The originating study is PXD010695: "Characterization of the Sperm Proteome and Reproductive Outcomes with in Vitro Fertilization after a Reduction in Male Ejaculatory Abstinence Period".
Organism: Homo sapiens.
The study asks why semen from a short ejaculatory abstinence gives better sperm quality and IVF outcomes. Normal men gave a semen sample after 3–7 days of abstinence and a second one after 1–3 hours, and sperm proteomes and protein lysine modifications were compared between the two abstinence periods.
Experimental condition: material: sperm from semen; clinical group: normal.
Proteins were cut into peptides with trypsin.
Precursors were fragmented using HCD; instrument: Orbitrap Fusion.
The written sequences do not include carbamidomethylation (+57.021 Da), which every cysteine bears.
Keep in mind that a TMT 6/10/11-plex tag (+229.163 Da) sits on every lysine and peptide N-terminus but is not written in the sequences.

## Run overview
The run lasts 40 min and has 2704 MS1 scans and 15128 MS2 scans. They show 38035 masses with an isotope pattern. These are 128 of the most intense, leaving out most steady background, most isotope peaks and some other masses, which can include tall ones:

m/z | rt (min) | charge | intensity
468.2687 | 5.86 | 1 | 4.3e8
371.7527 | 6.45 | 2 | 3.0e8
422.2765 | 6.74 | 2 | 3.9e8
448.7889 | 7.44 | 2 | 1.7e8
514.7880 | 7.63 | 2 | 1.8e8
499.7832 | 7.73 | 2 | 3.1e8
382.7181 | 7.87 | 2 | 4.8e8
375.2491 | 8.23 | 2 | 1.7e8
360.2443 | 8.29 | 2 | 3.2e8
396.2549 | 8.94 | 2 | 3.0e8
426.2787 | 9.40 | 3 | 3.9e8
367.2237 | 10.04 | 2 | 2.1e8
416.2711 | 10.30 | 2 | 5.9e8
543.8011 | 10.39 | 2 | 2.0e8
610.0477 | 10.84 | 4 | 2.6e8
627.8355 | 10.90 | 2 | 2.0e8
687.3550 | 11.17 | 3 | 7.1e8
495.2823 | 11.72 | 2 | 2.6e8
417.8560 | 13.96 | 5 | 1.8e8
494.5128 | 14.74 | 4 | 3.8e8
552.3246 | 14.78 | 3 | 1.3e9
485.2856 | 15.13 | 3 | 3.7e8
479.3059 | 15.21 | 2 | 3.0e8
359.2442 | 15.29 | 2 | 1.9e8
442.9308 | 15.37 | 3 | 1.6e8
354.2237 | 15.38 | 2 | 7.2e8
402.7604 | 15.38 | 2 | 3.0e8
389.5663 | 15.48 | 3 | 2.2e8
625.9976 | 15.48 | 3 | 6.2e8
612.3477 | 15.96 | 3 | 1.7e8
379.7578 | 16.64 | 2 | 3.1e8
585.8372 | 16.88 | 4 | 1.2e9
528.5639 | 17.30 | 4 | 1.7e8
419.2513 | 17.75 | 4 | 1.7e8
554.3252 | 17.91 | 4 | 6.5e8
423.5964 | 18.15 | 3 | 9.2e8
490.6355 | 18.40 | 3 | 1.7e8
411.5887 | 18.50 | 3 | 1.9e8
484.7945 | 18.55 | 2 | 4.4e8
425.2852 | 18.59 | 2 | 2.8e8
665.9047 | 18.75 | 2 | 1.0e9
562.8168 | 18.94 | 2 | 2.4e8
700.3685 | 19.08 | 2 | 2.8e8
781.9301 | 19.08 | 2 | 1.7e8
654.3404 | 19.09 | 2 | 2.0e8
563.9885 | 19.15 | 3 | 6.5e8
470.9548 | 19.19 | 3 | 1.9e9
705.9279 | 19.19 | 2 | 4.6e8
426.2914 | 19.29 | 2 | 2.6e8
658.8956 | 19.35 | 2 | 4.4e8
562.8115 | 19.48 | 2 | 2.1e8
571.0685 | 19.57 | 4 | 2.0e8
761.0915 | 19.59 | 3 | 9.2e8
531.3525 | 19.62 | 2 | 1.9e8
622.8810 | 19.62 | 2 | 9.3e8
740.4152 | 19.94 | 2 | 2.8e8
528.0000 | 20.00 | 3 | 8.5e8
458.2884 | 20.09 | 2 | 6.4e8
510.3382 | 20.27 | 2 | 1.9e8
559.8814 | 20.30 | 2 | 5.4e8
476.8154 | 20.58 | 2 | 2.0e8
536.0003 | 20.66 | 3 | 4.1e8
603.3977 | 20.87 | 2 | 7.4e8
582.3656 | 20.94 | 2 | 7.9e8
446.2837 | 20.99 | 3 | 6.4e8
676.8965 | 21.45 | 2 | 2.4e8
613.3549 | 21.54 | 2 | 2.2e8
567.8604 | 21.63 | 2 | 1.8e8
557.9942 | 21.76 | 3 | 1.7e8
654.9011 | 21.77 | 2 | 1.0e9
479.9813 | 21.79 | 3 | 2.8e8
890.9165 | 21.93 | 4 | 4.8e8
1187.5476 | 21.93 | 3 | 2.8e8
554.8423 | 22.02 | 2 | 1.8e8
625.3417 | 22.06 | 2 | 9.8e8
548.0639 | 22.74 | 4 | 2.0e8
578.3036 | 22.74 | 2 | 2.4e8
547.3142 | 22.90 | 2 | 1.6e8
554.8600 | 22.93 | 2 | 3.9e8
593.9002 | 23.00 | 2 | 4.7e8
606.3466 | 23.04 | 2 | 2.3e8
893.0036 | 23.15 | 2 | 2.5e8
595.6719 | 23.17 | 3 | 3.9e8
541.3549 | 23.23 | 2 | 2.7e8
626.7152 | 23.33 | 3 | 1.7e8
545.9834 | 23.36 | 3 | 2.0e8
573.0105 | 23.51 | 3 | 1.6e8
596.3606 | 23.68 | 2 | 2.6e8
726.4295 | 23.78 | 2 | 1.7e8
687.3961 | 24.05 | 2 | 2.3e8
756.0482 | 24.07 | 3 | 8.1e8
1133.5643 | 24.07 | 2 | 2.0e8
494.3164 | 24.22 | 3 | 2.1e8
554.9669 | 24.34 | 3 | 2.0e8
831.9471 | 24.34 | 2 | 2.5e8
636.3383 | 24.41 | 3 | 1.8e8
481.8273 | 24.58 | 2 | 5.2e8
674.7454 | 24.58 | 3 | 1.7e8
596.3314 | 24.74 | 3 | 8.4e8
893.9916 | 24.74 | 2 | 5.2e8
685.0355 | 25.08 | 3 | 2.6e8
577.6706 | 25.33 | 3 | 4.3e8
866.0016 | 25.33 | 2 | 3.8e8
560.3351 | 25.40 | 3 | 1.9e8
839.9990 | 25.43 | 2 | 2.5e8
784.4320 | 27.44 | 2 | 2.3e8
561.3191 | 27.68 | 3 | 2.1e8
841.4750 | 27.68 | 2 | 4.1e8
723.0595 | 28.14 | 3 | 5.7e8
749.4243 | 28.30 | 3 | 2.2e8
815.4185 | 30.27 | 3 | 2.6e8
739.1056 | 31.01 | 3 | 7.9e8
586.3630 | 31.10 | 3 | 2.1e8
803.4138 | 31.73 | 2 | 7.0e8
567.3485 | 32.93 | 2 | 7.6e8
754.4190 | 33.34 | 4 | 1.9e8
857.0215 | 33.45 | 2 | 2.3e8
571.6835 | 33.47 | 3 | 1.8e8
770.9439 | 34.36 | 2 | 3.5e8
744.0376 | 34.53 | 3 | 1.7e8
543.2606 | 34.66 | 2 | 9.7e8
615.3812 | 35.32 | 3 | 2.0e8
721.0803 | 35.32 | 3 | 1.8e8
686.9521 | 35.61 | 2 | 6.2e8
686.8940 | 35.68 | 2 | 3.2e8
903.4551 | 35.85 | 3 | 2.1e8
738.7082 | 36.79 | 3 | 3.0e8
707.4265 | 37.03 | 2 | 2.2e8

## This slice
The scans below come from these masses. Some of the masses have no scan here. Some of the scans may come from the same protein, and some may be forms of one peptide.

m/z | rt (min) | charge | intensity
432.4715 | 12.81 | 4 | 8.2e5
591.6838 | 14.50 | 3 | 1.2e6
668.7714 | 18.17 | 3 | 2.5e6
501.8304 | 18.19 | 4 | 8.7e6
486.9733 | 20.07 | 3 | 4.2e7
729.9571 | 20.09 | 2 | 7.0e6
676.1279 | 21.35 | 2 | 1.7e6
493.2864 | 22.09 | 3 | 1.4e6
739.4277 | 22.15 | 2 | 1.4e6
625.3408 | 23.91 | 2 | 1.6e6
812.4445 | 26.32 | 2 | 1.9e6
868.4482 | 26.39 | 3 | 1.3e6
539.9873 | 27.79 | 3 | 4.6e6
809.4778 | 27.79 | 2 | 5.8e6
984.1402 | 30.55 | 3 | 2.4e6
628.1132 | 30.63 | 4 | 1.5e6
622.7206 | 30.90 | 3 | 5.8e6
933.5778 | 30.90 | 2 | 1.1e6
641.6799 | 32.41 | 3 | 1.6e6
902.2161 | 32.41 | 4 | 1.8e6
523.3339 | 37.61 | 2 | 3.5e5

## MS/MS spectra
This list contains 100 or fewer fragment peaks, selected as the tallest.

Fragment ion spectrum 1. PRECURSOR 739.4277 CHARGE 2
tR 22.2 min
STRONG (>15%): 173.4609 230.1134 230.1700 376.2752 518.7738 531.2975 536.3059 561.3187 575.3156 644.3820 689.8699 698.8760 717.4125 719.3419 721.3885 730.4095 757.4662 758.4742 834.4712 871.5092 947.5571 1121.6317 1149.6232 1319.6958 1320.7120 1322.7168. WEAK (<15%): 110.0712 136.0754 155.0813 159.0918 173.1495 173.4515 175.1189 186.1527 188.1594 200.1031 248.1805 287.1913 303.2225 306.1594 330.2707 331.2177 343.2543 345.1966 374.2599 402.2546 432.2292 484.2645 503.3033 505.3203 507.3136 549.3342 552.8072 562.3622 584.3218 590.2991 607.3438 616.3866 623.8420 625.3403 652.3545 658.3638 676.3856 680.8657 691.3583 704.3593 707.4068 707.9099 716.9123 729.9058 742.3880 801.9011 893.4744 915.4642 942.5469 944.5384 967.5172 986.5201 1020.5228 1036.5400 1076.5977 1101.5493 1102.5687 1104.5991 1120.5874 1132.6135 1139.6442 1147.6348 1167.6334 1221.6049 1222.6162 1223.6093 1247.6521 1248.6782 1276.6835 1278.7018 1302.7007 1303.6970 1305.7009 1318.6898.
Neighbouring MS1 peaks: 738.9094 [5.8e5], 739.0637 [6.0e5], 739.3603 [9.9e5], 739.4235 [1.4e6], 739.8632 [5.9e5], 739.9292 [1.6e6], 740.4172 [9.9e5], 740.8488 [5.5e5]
Peak labels: 230.1700: whole tag | 303.2225: a1 | 331.2177: b1 | 374.2599: a2 | 376.2752: y1 | 402.2546: b2 | 503.3033: a3 | 531.2975: b3 | 536.3059: y2 | 607.3438: y3 | 616.3866: a4 | 644.3820: b4 | 704.3593: y4-17 | 721.3885: y4 | 757.4662: b5 | 834.4712: y5 | 871.5092: b6 | 942.5469: b7 | 947.5571: y6 | 1076.5977: y7 | 1102.5687: b8 | 1147.6348: y8
Putative IDs:
#1 TAELLNACK - very strong

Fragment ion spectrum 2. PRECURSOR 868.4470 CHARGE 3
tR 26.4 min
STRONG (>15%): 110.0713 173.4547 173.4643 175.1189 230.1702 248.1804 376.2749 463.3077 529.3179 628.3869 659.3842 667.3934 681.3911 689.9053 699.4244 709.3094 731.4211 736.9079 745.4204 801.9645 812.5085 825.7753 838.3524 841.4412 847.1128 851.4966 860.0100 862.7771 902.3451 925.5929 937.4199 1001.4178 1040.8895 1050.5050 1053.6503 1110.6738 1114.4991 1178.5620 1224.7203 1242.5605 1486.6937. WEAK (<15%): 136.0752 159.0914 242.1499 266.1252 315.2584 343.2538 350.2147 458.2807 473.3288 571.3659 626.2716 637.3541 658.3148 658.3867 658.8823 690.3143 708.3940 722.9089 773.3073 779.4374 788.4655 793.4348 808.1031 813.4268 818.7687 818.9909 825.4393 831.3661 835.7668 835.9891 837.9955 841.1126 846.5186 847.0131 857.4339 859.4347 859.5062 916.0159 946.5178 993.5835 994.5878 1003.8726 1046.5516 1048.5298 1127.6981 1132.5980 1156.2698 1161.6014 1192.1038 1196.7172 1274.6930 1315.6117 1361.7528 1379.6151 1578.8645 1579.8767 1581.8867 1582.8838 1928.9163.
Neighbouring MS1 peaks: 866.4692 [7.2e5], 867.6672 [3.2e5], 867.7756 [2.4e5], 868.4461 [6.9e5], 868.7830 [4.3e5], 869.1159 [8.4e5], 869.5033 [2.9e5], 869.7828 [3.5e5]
Peak labels: 110.0713: imm(H) | 136.0752: imm(Y) | 175.1189: y1 | 230.1702: whole tag | 242.1499: internal LQ | 266.1252: internal HQ | 315.2584: a1 | 343.2538: b1 | 529.3179: b3 | 626.2716: y4 | 628.3869: b4 | 658.3148: y10-64^2 | 681.3911: b11^2 | 690.3143: y10^2 | 699.4244: b5 | 709.3094: y5-64 | 736.9079: b12-17^2 | 745.4204: b12^2 | 773.3073: y5 | 801.9645: b13^2 | 812.5085: b6 | 831.3661: y13-17^2 | 838.3524: y6-64 | 847.1128: parent-64^3 | 851.4966: b14^2 | 862.7771: parent-17^3 | 902.3451: y6 | 916.0159: b15^2 | 925.5929: b7 | 937.4199: y7-64 | 1001.4178: y7 | 1050.5050: y8-64 | 1053.6503: b8 | 1110.6738: b9 | 1114.4991: y8 | 1178.5620: y9-64 | 1196.7172: a10 | 1224.7203: b10 | 1242.5605: y9 | 1379.6151: y10 | 1486.6937: y12-64
Putative IDs:
#1 LGEVALLQGNHQIVEM(+15.99)CYQR - very strong

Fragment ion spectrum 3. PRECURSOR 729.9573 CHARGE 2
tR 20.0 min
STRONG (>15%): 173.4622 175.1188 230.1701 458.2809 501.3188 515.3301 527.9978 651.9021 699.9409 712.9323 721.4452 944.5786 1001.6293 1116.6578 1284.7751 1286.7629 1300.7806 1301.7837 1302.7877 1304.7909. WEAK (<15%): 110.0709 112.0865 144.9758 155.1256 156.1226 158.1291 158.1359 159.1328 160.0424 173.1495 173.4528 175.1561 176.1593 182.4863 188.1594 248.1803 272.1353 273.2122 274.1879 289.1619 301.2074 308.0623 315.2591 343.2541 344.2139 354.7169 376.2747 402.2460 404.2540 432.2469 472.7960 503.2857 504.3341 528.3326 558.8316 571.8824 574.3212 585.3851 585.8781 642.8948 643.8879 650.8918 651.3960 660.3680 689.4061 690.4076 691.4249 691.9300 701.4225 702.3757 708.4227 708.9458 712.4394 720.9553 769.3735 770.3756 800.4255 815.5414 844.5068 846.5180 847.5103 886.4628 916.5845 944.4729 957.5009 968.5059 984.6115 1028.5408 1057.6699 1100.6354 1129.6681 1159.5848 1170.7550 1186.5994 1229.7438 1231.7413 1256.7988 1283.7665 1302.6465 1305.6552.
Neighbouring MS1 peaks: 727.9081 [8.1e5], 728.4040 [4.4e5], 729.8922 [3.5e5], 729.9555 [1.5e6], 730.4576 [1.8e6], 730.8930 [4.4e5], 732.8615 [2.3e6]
Peak labels: 112.0865: imm(R-17) | 175.1188: y1 | 230.1701: whole tag | 272.1353: y2-17 | 289.1619: y2 | 315.2591: a1 | 343.2541: b1 | 402.2460: y3 | 458.2809: b2 | 472.7960: b4^2 | 501.3188: y6^2 | 515.3301: y4 | 558.8316: y7^2 | 585.8781: b6^2 | 642.8948: b7^2 | 720.9553: parent-18^2 | 721.4452: parent-17^2 | 815.5414: b3 | 916.5845: a4 | 944.5786: b4 | 984.6115: y6-17 | 1001.6293: y6 | 1057.6699: b5 | 1116.6578: y7 | 1170.7550: b6
Putative IDs:
#1 IDKELINR - very strong

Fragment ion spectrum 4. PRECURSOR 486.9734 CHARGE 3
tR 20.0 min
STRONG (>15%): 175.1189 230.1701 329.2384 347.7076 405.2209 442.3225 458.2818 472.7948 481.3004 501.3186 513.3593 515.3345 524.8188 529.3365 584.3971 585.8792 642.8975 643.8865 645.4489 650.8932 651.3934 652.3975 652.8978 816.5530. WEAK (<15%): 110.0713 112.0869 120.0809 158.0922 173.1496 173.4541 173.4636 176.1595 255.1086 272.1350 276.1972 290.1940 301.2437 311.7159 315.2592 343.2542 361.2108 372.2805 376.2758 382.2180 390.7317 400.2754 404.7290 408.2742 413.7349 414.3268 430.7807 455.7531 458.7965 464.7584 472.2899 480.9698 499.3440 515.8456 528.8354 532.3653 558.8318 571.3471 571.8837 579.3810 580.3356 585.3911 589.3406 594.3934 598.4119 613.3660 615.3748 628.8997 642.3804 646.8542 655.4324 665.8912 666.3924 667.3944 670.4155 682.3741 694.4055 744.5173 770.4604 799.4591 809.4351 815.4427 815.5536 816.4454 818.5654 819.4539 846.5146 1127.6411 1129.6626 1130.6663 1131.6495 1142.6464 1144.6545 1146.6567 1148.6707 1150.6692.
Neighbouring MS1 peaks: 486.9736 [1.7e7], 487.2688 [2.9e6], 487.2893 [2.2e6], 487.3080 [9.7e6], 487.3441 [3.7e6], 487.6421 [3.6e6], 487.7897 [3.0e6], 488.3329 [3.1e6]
The same neutral mass as scan 3, in a different charge state and at about the same time. The peaks in common include scan 3's b2, b4^2, b6^2, b7^2, y1, y4, y6^2 and y7^2.
Peak labels: 112.0869: imm(R-17) | 158.0922: y1-17 | 175.1189: y1 | 230.1701: whole tag | 272.1350: y2-17 | 315.2592: a1 | 343.2542: b1 | 408.2742: b3^2 | 458.2818: b2 | 472.7948: b4^2 | 480.9698: parent-18^3 | 481.3004: parent-17^3 | 501.3186: y6^2 | 515.3345: y4 | 529.3365: b5^2 | 558.8318: y7^2 | 585.8792: b6^2 | 642.8975: b7^2
Putative IDs:
#1 IDKELINR - very strong

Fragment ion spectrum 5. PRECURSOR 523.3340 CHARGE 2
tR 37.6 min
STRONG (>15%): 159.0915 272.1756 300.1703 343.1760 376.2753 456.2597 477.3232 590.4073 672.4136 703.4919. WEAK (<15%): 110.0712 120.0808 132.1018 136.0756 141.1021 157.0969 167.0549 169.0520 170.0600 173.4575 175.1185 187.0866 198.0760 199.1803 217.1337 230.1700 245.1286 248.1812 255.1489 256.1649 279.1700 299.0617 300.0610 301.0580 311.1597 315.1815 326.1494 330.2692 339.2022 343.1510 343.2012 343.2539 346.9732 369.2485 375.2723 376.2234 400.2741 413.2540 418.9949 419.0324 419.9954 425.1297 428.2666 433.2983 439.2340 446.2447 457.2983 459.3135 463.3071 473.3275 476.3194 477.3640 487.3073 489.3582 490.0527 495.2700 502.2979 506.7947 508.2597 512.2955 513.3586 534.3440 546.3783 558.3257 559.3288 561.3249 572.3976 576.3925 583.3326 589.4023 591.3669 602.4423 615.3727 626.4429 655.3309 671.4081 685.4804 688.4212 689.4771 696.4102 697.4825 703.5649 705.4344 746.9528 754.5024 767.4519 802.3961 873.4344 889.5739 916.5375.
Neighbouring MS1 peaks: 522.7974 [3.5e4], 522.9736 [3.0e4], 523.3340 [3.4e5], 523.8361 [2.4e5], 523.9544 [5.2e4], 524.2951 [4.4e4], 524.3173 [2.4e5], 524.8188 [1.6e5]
Peak labels: no assignments
Putative IDs: no reliable match

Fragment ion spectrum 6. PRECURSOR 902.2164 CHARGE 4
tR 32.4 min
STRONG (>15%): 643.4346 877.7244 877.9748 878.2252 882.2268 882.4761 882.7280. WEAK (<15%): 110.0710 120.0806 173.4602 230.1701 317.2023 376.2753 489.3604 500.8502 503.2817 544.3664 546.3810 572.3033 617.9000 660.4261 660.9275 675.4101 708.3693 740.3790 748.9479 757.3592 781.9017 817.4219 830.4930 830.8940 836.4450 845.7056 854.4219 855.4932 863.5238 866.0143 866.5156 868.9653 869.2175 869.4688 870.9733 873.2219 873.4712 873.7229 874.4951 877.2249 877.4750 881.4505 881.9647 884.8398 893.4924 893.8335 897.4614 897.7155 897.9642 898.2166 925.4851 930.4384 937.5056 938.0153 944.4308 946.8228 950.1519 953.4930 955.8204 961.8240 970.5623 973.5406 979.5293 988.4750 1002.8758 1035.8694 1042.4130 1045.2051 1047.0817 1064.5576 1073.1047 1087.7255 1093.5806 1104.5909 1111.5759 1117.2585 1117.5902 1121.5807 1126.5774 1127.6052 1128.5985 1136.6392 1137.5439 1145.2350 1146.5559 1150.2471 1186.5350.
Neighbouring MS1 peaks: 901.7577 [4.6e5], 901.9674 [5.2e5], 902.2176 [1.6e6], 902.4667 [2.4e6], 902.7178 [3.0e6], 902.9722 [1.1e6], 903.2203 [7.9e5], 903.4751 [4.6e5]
Peak labels: 120.0806: imm(F) | 230.1701: whole tag | 317.2023: b1 | 376.2753: y1 | 489.3604: y2 | 500.8502: y5^2 | 503.2817: b2 | 544.3664: y6^2 | 546.3810: y3 | 572.3033: b3-98 | 617.9000: y7^2 | 643.4346: y4 | 675.4101: y8^2 | 708.3693: b8-98^2 | 748.9479: y9^2 | 757.3592: b8^2 | 781.9017: b9-98^2 | 817.4219: b10-98^2 | 830.8940: b9^2 | 855.4932: y16^3 | 877.7244: parent-98^4 | 877.9748: parent-98^4 M+1 | 878.2252: parent-98^4 M+2 | 881.4505: b11-98^2 | 893.8335: y17^3 | 897.7155: parent-18^4 | 897.9642: parent-17^4 | 898.2166: parent-17^4 M+1 | 930.4384: b11^2 | 938.0153: y12^2 | 944.4308: b6-98 | 973.5406: y13^2 | 979.5293: y19^3 | 988.4750: b18^3 | 1042.4130: b6 | 1047.0817: y14^2 | 1087.7255: y6 | 1137.5439: b15-98^2 | 1186.5350: b15^2
Putative IDs:
#1 SWS(+79.97)QEDKNFAQSYFDFSKPGIK - very strong

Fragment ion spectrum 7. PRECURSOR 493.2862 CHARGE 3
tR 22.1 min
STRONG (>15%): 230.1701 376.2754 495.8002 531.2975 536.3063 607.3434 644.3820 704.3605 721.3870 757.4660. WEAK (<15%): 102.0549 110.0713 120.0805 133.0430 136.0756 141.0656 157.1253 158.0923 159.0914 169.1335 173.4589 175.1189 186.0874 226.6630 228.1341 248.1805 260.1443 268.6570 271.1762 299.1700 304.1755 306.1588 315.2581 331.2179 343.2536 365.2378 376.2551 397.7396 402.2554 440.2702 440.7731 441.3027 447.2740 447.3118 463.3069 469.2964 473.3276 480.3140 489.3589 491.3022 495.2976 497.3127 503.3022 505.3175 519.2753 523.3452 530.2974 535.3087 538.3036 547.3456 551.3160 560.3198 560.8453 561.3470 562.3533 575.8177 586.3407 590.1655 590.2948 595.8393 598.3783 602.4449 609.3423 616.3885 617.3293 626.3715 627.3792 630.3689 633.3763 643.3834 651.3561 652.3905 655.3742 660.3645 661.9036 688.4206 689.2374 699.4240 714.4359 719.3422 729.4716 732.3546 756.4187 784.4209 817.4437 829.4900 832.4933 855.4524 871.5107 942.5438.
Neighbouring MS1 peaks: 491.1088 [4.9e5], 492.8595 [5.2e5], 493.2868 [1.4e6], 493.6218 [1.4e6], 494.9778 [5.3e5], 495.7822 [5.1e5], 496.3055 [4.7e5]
Same neutral mass as scan 1, in a different charge state and at about the same time. The peaks in common include scan 1's b4, b5, b6, b7, y1, y2, y3 and y4.
Peak labels: 102.0549: imm(E) | 133.0430: imm(C(cam)) | 158.0923: internal NA-28 | 186.0874: internal NA | 228.1341: internal LN | 230.1701: whole tag | 260.1443: y2-17^2 | 268.6570: y2^2 | 299.1700: internal LNA | 304.1755: y3^2 | 331.2179: b1 | 376.2754: y1 | 402.2554: b2 | 503.3022: a3 | 519.2753: y2-17 | 531.2975: b3 | 536.3063: y2 | 607.3434: y3 | 616.3885: a4 | 626.3715: b4-18 | 644.3820: b4 | 704.3605: y4-17 | 721.3870: y4 | 729.4716: a5 | 757.4660: b5 | 817.4437: y5-17 | 871.5107: b6 | 942.5438: b7
Putative IDs:
#1 TAELLNACK - very strong

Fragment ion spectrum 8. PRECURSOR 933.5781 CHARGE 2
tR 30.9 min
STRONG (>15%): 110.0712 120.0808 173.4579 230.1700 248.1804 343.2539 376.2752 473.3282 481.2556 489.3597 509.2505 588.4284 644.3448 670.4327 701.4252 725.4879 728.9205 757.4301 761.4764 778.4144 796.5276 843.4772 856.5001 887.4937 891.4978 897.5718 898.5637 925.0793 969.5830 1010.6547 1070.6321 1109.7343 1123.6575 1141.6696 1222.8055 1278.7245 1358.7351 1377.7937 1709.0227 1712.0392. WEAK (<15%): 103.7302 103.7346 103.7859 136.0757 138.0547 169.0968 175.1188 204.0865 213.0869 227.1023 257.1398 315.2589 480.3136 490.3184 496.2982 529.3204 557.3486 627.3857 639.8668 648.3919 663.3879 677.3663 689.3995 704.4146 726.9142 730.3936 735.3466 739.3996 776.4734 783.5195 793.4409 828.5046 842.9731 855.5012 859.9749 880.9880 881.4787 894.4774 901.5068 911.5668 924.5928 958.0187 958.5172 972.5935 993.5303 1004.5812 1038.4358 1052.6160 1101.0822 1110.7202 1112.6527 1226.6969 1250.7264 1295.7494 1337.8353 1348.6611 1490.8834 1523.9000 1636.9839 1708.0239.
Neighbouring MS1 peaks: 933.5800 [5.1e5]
Peak labels: 110.0712: imm(H) | 230.1700: whole tag | 315.2589: a1 | 343.2539: b1 | 376.2752: y1 | 489.3597: y2 | 529.3204: b3 | 588.4284: y3 | 639.8668: b10^2 | 644.3448: b4 | 689.3995: b11^2 | 725.4879: y4 | 757.4301: b5 | 796.5276: y5 | 828.5046: a6 | 856.5001: b6 | 897.5718: y6 | 969.5830: b7 | 1010.6547: y7 | 1052.6160: b8-18 | 1070.6321: b8 | 1109.7343: y8 | 1123.6575: b9-18 | 1141.6696: b9 | 1222.8055: y9 | 1250.7264: a10 | 1278.7245: b10 | 1337.8353: y10 | 1377.7937: b11 | 1490.8834: b12 | 1523.9000: y12
Putative IDs:
#1 LGEDIVITAHVLK - very strong

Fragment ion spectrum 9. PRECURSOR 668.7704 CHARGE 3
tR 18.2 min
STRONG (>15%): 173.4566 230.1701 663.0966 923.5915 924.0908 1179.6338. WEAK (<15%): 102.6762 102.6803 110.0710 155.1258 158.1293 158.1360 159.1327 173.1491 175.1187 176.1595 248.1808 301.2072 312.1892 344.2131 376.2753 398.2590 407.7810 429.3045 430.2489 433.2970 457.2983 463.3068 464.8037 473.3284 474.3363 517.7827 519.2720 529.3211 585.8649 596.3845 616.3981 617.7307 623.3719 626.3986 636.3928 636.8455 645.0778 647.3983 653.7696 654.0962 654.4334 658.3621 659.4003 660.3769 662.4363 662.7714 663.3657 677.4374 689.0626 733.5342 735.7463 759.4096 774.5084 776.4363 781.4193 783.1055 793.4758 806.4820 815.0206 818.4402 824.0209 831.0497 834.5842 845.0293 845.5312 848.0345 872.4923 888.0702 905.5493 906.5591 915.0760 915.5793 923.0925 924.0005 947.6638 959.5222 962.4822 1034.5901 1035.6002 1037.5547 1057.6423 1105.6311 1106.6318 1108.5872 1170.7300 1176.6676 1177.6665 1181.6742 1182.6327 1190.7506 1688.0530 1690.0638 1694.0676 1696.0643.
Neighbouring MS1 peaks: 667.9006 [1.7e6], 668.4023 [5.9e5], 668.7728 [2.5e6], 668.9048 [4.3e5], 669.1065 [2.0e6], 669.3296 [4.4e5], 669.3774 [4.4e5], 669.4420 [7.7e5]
Peak labels: 230.1701: whole tag | 344.2131: b1 | 376.2753: y1 | 407.7810: b3^2 | 429.3045: a2 | 457.2983: b2 | 464.8037: b4^2 | 474.3363: y4^2 | 529.3211: b5^2 | 585.8649: b6^2 | 636.3928: b7^2 | 662.7714: parent-18^3 | 663.0966: parent-17^3 | 733.5342: y2 | 774.5084: y7^2 | 815.0206: b8^2 | 831.0497: y8^2 | 834.5842: y3 | 947.6638: y4 | 1057.6423: b5 | 1170.7300: b6 | 1190.7506: y6
Putative IDs:
#1 NLKNEITKK - very strong
Probable co-eluting peptide: AEVETISK [z=2] - 430.2489: b2 | 463.3068: y2 | 658.3621: b4 | 677.4374: y4 | 759.4096: b5 | 806.4820: y5 | 872.4923: b6 | 905.5493: y6 | 959.5222: b7 | 1034.5901: y7

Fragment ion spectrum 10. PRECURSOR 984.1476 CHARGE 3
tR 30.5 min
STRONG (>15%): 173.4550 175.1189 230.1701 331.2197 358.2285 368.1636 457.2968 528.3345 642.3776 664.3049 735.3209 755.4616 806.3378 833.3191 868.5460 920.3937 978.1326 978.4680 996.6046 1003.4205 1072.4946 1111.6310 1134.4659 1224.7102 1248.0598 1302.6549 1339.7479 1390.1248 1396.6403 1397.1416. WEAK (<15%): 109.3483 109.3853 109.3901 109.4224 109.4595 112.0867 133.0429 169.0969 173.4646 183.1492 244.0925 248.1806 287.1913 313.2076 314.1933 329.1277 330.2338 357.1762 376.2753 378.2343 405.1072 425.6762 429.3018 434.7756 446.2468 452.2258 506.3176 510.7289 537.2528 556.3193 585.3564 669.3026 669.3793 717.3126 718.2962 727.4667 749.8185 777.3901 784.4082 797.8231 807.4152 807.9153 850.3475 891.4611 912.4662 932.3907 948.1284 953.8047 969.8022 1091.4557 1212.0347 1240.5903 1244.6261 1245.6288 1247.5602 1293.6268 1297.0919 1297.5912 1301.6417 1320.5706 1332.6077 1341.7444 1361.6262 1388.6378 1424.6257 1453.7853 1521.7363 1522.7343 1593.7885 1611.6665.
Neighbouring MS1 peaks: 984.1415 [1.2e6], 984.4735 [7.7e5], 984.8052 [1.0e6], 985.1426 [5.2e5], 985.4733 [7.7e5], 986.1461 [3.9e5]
Peak labels: 112.0867: imm(R-17) | 133.0429: imm(C(cam)) | 175.1189: y1 | 230.1701: whole tag | 244.0925: internal QD | 287.1913: b1 | 313.2076: y2-18 | 314.1933: y2-17 | 330.2338: a2 | 331.2197: y2 | 357.1762: internal IQD | 358.2285: b2 | 368.1636: y5^2 | 405.1072: internal DCE | 425.6762: y6^2 | 429.3018: a3 | 446.2468: y3 | 457.2968: b3 | 510.7289: y8^2 | 528.3345: b4 | 585.3564: b5 | 642.3776: b6 | 669.3026: y11^2 | 717.3126: y5-18 | 718.2962: y5-17 | 727.4667: a7 | 735.3209: y5 | 755.4616: b7 | 797.8231: y13-17^2 | 806.3378: y13^2 | 833.3191: y6-17 | 850.3475: y6 | 868.5460: b8 | 920.3937: y15^2 | 932.3907: y7-17 | 978.1326: parent-18^3 | 978.4680: parent-17^3 | 996.6046: b9 | 1003.4205: y8-17 | 1111.6310: b10 | 1134.4659: y9-17 | 1212.0347: y21^2 | 1224.7102: b11 | 1247.5602: y22^2 | 1248.0598: y22^2 M+1 | 1297.0919: y23^2 | 1297.5912: y23^2 M+1 | 1320.5706: y11-17 | 1332.6077: y24^2 | 1339.7479: b12 | 1388.6378: b24^2 | 1453.7853: b13 | 1611.6665: y13
Putative IDs:
#1 GAVAGGLIQDLDNCSVMAVDCEDRR - strong

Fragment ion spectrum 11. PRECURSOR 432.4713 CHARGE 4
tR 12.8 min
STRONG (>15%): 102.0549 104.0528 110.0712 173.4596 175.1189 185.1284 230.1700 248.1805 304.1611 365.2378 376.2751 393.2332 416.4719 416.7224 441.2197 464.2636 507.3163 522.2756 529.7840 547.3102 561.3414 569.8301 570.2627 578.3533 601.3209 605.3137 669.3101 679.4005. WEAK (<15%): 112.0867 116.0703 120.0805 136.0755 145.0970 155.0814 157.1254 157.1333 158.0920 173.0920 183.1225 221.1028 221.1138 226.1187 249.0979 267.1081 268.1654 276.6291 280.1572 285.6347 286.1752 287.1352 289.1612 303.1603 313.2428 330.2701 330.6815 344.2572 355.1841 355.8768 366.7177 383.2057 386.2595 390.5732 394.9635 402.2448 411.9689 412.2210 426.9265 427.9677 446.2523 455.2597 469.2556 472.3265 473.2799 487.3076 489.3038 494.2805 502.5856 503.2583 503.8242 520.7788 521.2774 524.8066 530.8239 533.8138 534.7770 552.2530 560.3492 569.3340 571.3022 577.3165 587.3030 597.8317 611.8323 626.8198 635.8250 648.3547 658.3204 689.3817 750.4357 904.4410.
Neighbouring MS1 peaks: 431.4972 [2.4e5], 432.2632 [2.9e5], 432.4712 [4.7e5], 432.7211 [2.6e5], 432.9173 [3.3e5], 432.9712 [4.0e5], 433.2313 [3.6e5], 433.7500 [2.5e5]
Peak labels: 102.0549: imm(E) | 104.0528: imm(M) | 110.0712: imm(H) | 112.0867: imm(R-17) | 136.0755: imm(Y) | 158.0920: y1-17 | 175.1189: y1 | 221.1138: y3^2 | 230.1700: whole tag | 276.6291: y4-18^2 | 285.6347: y4^2 | 287.1352: y2-17 | 304.1611: y2 | 365.2378: a1 | 393.2332: b1 | 416.4719: parent-64^4 | 416.7224: parent-64^4 M+1 | 427.9677: parent-18^4 | 441.2197: y3 | 455.2597: y5-18^2 | 464.2636: y5^2 | 494.2805: a2 | 520.7788: y6-18^2 | 521.2774: y6-18^2 M+1 | 522.2756: b2 | 529.7840: y6^2 | 552.2530: y4-18 | 570.2627: y4 | 605.3137: b3-64 | 669.3101: b3
Putative IDs:
#1 YEM(+15.99)MKEHER - very strong

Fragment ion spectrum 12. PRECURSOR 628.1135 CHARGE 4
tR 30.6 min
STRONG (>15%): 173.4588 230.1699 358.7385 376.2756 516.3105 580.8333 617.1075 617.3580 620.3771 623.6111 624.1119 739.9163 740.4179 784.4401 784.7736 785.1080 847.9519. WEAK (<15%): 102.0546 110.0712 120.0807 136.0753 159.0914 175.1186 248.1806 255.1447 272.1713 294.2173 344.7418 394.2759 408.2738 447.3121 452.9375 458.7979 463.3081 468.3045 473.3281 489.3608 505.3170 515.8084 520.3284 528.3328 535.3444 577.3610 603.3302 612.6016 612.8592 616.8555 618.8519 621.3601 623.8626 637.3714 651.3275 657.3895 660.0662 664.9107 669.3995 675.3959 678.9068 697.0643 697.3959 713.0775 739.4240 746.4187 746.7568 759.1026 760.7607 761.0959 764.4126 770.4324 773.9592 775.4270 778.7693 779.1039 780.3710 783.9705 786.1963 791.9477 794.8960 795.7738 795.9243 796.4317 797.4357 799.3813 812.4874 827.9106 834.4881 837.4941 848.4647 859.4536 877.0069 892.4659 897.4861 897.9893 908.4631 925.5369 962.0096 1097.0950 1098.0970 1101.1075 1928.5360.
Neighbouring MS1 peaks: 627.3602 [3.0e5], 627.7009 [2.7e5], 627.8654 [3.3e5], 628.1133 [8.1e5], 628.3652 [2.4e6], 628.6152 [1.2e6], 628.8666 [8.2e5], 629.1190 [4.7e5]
Peak labels: 102.0546: imm(E) | 120.0807: imm(F) | 175.1186: y1 | 230.1699: whole tag | 255.1447: y2-17 | 272.1713: y2 | 294.2173: b1^2 | 358.7385: b2^2 | 408.2738: b3^2 | 458.7979: b4^2 | 516.3105: b5^2 | 577.3610: b9^3 | 580.8333: b6^2 | 618.8519: y8^2 | 620.3771: b10^3 | 623.6111: parent-18^4 | 623.8626: parent-17^4 | 624.1119: parent-17^4 M+1 | 637.3714: b7^2 | 651.3275: y5 | 669.3995: b11^3 | 675.3959: y9^2 | 713.0775: b12^3 | 739.9163: y10^2 | 740.4179: y10^2 M+1 | 746.7568: b13^3 | 779.1039: b14^3 | 780.3710: y6 | 797.4357: y11^2 | 847.9519: y12^2 | 897.4861: y13^2 | 897.9893: y13^2 M+1 | 962.0096: y14^2
Putative IDs:
#1 KEVTDEIVKEFMTPR - very strong

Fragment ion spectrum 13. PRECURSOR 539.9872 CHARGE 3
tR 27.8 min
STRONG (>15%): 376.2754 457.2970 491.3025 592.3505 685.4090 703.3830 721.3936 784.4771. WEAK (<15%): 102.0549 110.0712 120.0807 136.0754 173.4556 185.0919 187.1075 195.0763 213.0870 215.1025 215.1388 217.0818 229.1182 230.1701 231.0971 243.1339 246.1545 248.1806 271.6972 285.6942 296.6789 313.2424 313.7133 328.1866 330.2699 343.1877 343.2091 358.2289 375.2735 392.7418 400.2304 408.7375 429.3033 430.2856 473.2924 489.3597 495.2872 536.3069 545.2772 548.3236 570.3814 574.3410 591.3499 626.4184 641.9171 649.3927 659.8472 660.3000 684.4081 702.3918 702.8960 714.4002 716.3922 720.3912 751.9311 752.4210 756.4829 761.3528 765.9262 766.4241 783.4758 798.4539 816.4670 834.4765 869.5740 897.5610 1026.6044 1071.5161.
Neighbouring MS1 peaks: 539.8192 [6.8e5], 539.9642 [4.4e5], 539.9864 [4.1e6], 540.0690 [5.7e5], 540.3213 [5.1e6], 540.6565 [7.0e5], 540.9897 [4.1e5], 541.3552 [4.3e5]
Peak labels: 102.0549: imm(E) | 187.1075: internal DV-28 | 213.0870: internal ET-18 | 215.1025: internal DV | 215.1388: internal LE-28 | 217.0818: internal TD | 229.1182: internal ID | 230.1701: whole tag | 231.0971: internal ET | 243.1339: internal LE | 246.1545: y2^2 | 296.6789: y3^2 | 328.1866: internal VID | 358.2289: b1 | 376.2754: y1 | 408.7375: y5-18^2 | 429.3033: a2 | 457.2970: b2 | 473.2924: y2-18 | 491.3025: y2 | 570.3814: b3 | 574.3410: y3-18 | 592.3505: y3 | 685.4090: b4 | 703.3830: y4-18 | 721.3936: y4 | 756.4829: a5 | 784.4771: b5 | 816.4670: y5-18 | 834.4765: y5 | 897.5610: b6 | 1026.6044: b7
Putative IDs:
#1 QVIDVLETDK - very strong

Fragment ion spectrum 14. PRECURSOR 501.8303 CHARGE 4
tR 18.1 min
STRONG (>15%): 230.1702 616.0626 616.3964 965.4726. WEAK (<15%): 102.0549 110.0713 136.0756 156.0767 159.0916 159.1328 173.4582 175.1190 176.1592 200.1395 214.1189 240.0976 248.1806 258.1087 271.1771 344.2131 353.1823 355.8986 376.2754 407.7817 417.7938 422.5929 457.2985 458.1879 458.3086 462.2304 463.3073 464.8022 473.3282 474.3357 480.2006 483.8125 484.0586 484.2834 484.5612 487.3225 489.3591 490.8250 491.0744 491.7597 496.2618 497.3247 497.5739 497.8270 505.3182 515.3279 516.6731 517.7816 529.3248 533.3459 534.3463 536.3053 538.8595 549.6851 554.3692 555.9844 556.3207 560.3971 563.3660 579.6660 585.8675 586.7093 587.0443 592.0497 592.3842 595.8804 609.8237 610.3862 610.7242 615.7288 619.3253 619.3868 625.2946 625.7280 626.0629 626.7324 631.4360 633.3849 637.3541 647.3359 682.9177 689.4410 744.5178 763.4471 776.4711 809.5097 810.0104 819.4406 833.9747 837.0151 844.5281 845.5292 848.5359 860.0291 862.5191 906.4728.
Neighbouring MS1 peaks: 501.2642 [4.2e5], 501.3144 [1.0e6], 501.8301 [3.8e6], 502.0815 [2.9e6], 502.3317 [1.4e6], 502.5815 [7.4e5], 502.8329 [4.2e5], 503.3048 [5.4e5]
The same neutral mass as scan 9, in a different charge state and at about the same time. Shared peaks include scan 9's b1, b2, b3^2, b4^2, b5^2, b6^2, y1 and y4^2.
Peak labels: 102.0549: imm(E) | 230.1702: whole tag | 344.2131: b1 | 376.2754: y1 | 407.7817: b3^2 | 417.7938: y3^2 | 457.2985: b2 | 464.8022: b4^2 | 474.3357: y4^2 | 497.3247: parent-18^4 | 497.5739: parent-17^4 | 497.8270: parent-17^4 M+1 | 516.6731: y7^3 | 529.3248: b5^2 | 538.8595: y5^2 | 554.3692: y8^3 | 585.8675: b6^2 | 595.8804: y6^2
Putative IDs:
#1 NLKNEITKK - strong

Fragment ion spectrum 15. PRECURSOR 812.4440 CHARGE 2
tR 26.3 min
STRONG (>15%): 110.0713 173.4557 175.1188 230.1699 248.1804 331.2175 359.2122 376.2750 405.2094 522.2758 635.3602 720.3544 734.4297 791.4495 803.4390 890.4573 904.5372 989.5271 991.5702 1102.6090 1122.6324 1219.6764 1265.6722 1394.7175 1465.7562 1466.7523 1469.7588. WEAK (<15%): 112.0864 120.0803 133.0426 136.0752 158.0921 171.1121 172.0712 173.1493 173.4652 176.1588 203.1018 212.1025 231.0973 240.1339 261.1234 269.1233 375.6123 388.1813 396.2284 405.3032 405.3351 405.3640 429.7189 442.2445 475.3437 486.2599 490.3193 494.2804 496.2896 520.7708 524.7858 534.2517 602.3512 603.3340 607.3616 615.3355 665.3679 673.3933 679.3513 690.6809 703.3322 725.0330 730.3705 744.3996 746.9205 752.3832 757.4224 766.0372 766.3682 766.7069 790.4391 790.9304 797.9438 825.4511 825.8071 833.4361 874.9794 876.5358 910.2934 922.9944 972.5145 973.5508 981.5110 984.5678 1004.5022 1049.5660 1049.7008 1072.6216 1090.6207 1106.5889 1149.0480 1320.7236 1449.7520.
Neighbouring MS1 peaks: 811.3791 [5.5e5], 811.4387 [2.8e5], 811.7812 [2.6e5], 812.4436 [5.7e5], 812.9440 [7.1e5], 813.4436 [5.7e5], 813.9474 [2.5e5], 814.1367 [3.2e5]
Peak labels: 112.0864: imm(R-17) | 136.0752: imm(Y) | 158.0921: y1-17 | 171.1121: internal GL | 175.1188: y1 | 203.1018: internal ET-28 | 230.1699: whole tag | 231.0973: internal ET | 331.2175: a1 | 359.2122: b1 | 388.1813: y3-17 | 405.2094: y3 | 486.2599: y9-18^2 | 494.2804: a2 | 522.2758: b2 | 534.2517: y4 | 607.3616: a3 | 635.3602: b3 | 703.3322: y6-17 | 720.3544: y6 | 734.4297: b4 | 791.4495: b5 | 803.4390: parent-18^2 | 833.4361: y7 | 876.5358: a6 | 890.4573: y8 | 904.5372: b6 | 973.5508: b7-18 | 989.5271: y9 | 991.5702: b7 | 1072.6216: b8-18 | 1102.6090: y10 | 1219.6764: b9 | 1265.6722: y11 | 1320.7236: b10
Putative IDs:
#1 EYIVGLSVETER - very strong

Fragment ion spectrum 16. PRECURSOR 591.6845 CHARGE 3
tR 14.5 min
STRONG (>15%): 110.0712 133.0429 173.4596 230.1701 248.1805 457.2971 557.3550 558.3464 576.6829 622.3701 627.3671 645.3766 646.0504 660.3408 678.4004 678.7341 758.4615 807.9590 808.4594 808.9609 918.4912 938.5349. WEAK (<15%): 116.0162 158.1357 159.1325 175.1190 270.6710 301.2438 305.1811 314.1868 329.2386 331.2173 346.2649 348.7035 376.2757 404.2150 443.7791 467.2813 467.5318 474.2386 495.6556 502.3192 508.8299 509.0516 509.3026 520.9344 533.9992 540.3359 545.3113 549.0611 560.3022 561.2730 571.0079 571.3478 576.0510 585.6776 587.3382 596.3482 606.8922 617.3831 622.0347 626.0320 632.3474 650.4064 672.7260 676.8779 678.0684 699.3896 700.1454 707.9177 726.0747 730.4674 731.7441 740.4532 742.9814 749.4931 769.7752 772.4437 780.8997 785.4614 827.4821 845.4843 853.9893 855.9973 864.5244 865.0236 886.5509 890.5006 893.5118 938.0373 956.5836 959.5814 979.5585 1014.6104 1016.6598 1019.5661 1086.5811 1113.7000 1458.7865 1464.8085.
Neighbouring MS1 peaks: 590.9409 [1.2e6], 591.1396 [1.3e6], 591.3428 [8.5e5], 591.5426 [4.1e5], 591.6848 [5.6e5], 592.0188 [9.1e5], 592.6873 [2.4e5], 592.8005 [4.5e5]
Peak labels: 230.1701: whole tag | 331.2173: a1 | 376.2757: y1 | 474.2386: b2 | 508.8299: y5^2 | 557.3550: y6^2 | 561.2730: b3 | 585.6776: parent-18^3 | 606.8922: y7^2 | 632.3474: a4 | 650.4064: y8^2 | 660.3408: b4 | 699.3896: b9^2 | 707.9177: y9^2 | 1016.6598: y5 | 1113.7000: y6
Putative IDs:
#1 EDSVPPGKEK - strong

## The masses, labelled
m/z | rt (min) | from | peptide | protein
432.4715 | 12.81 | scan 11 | YEM(+15.99)MKEHER | NUCB2
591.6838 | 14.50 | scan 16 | EDSVPPGKEK | SPATA32
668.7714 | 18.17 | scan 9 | NLKNEITKK | COPA
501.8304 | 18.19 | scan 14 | NLKNEITKK | COPA
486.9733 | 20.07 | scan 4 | IDKELINR | WARS1
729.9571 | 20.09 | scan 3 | IDKELINR | WARS1
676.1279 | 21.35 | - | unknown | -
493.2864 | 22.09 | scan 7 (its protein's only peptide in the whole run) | TAELLNACK | DARS2 (rests on one peptide)
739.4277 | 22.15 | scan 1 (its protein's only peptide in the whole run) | TAELLNACK | DARS2 (rests on one peptide)
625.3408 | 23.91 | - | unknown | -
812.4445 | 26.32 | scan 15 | EYIVGLSVETER | COPA
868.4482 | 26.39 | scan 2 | LGEVALLQGNHQIVEM(+15.99)CYQR | COPA
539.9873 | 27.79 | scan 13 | QVIDVLETDK | NUCB2
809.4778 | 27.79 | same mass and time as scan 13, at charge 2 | QVIDVLETDK | NUCB2
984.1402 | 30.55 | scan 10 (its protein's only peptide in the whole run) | GAVAGGLIQDLDNCSVMAVDCEDRR | APPL2 (rests on one peptide)
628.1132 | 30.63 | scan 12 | KEVTDEIVKEFMTPR | WARS1
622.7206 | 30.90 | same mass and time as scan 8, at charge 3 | LGEDIVITAHVLK | ACOT13
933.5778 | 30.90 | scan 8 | LGEDIVITAHVLK | ACOT13
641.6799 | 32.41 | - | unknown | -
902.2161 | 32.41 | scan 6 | SWS(+79.97)QEDKNFAQSYFDFSKPGIK | SPATA32
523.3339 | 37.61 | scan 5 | unknown | -

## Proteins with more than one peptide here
- Scans 2, 9, 14 and 15: 3 peptides of Coatomer subunit alpha (COPA, P53621). These scans cover residues 439-447, 677-696 and 1059-1070 of its 1224 residues.
- Scans 3, 4 and 12: 2 peptides of Tryptophan--tRNA ligase, cytoplasmic (WARS1, P23381). These scans cover residues 112-119 and 450-464 of its 471 residues.
- Scans 6 and 16: 2 peptides of Spermatogenesis-associated protein 32 (SPATA32, Q96LK8). These scans cover residues 309-330 and 355-364 of its 384 residues.
- Scans 11 and 13: 2 peptides of Nucleobindin-2 (NUCB2, P80303). These scans cover residues 60-69 and 180-188 of its 420 residues.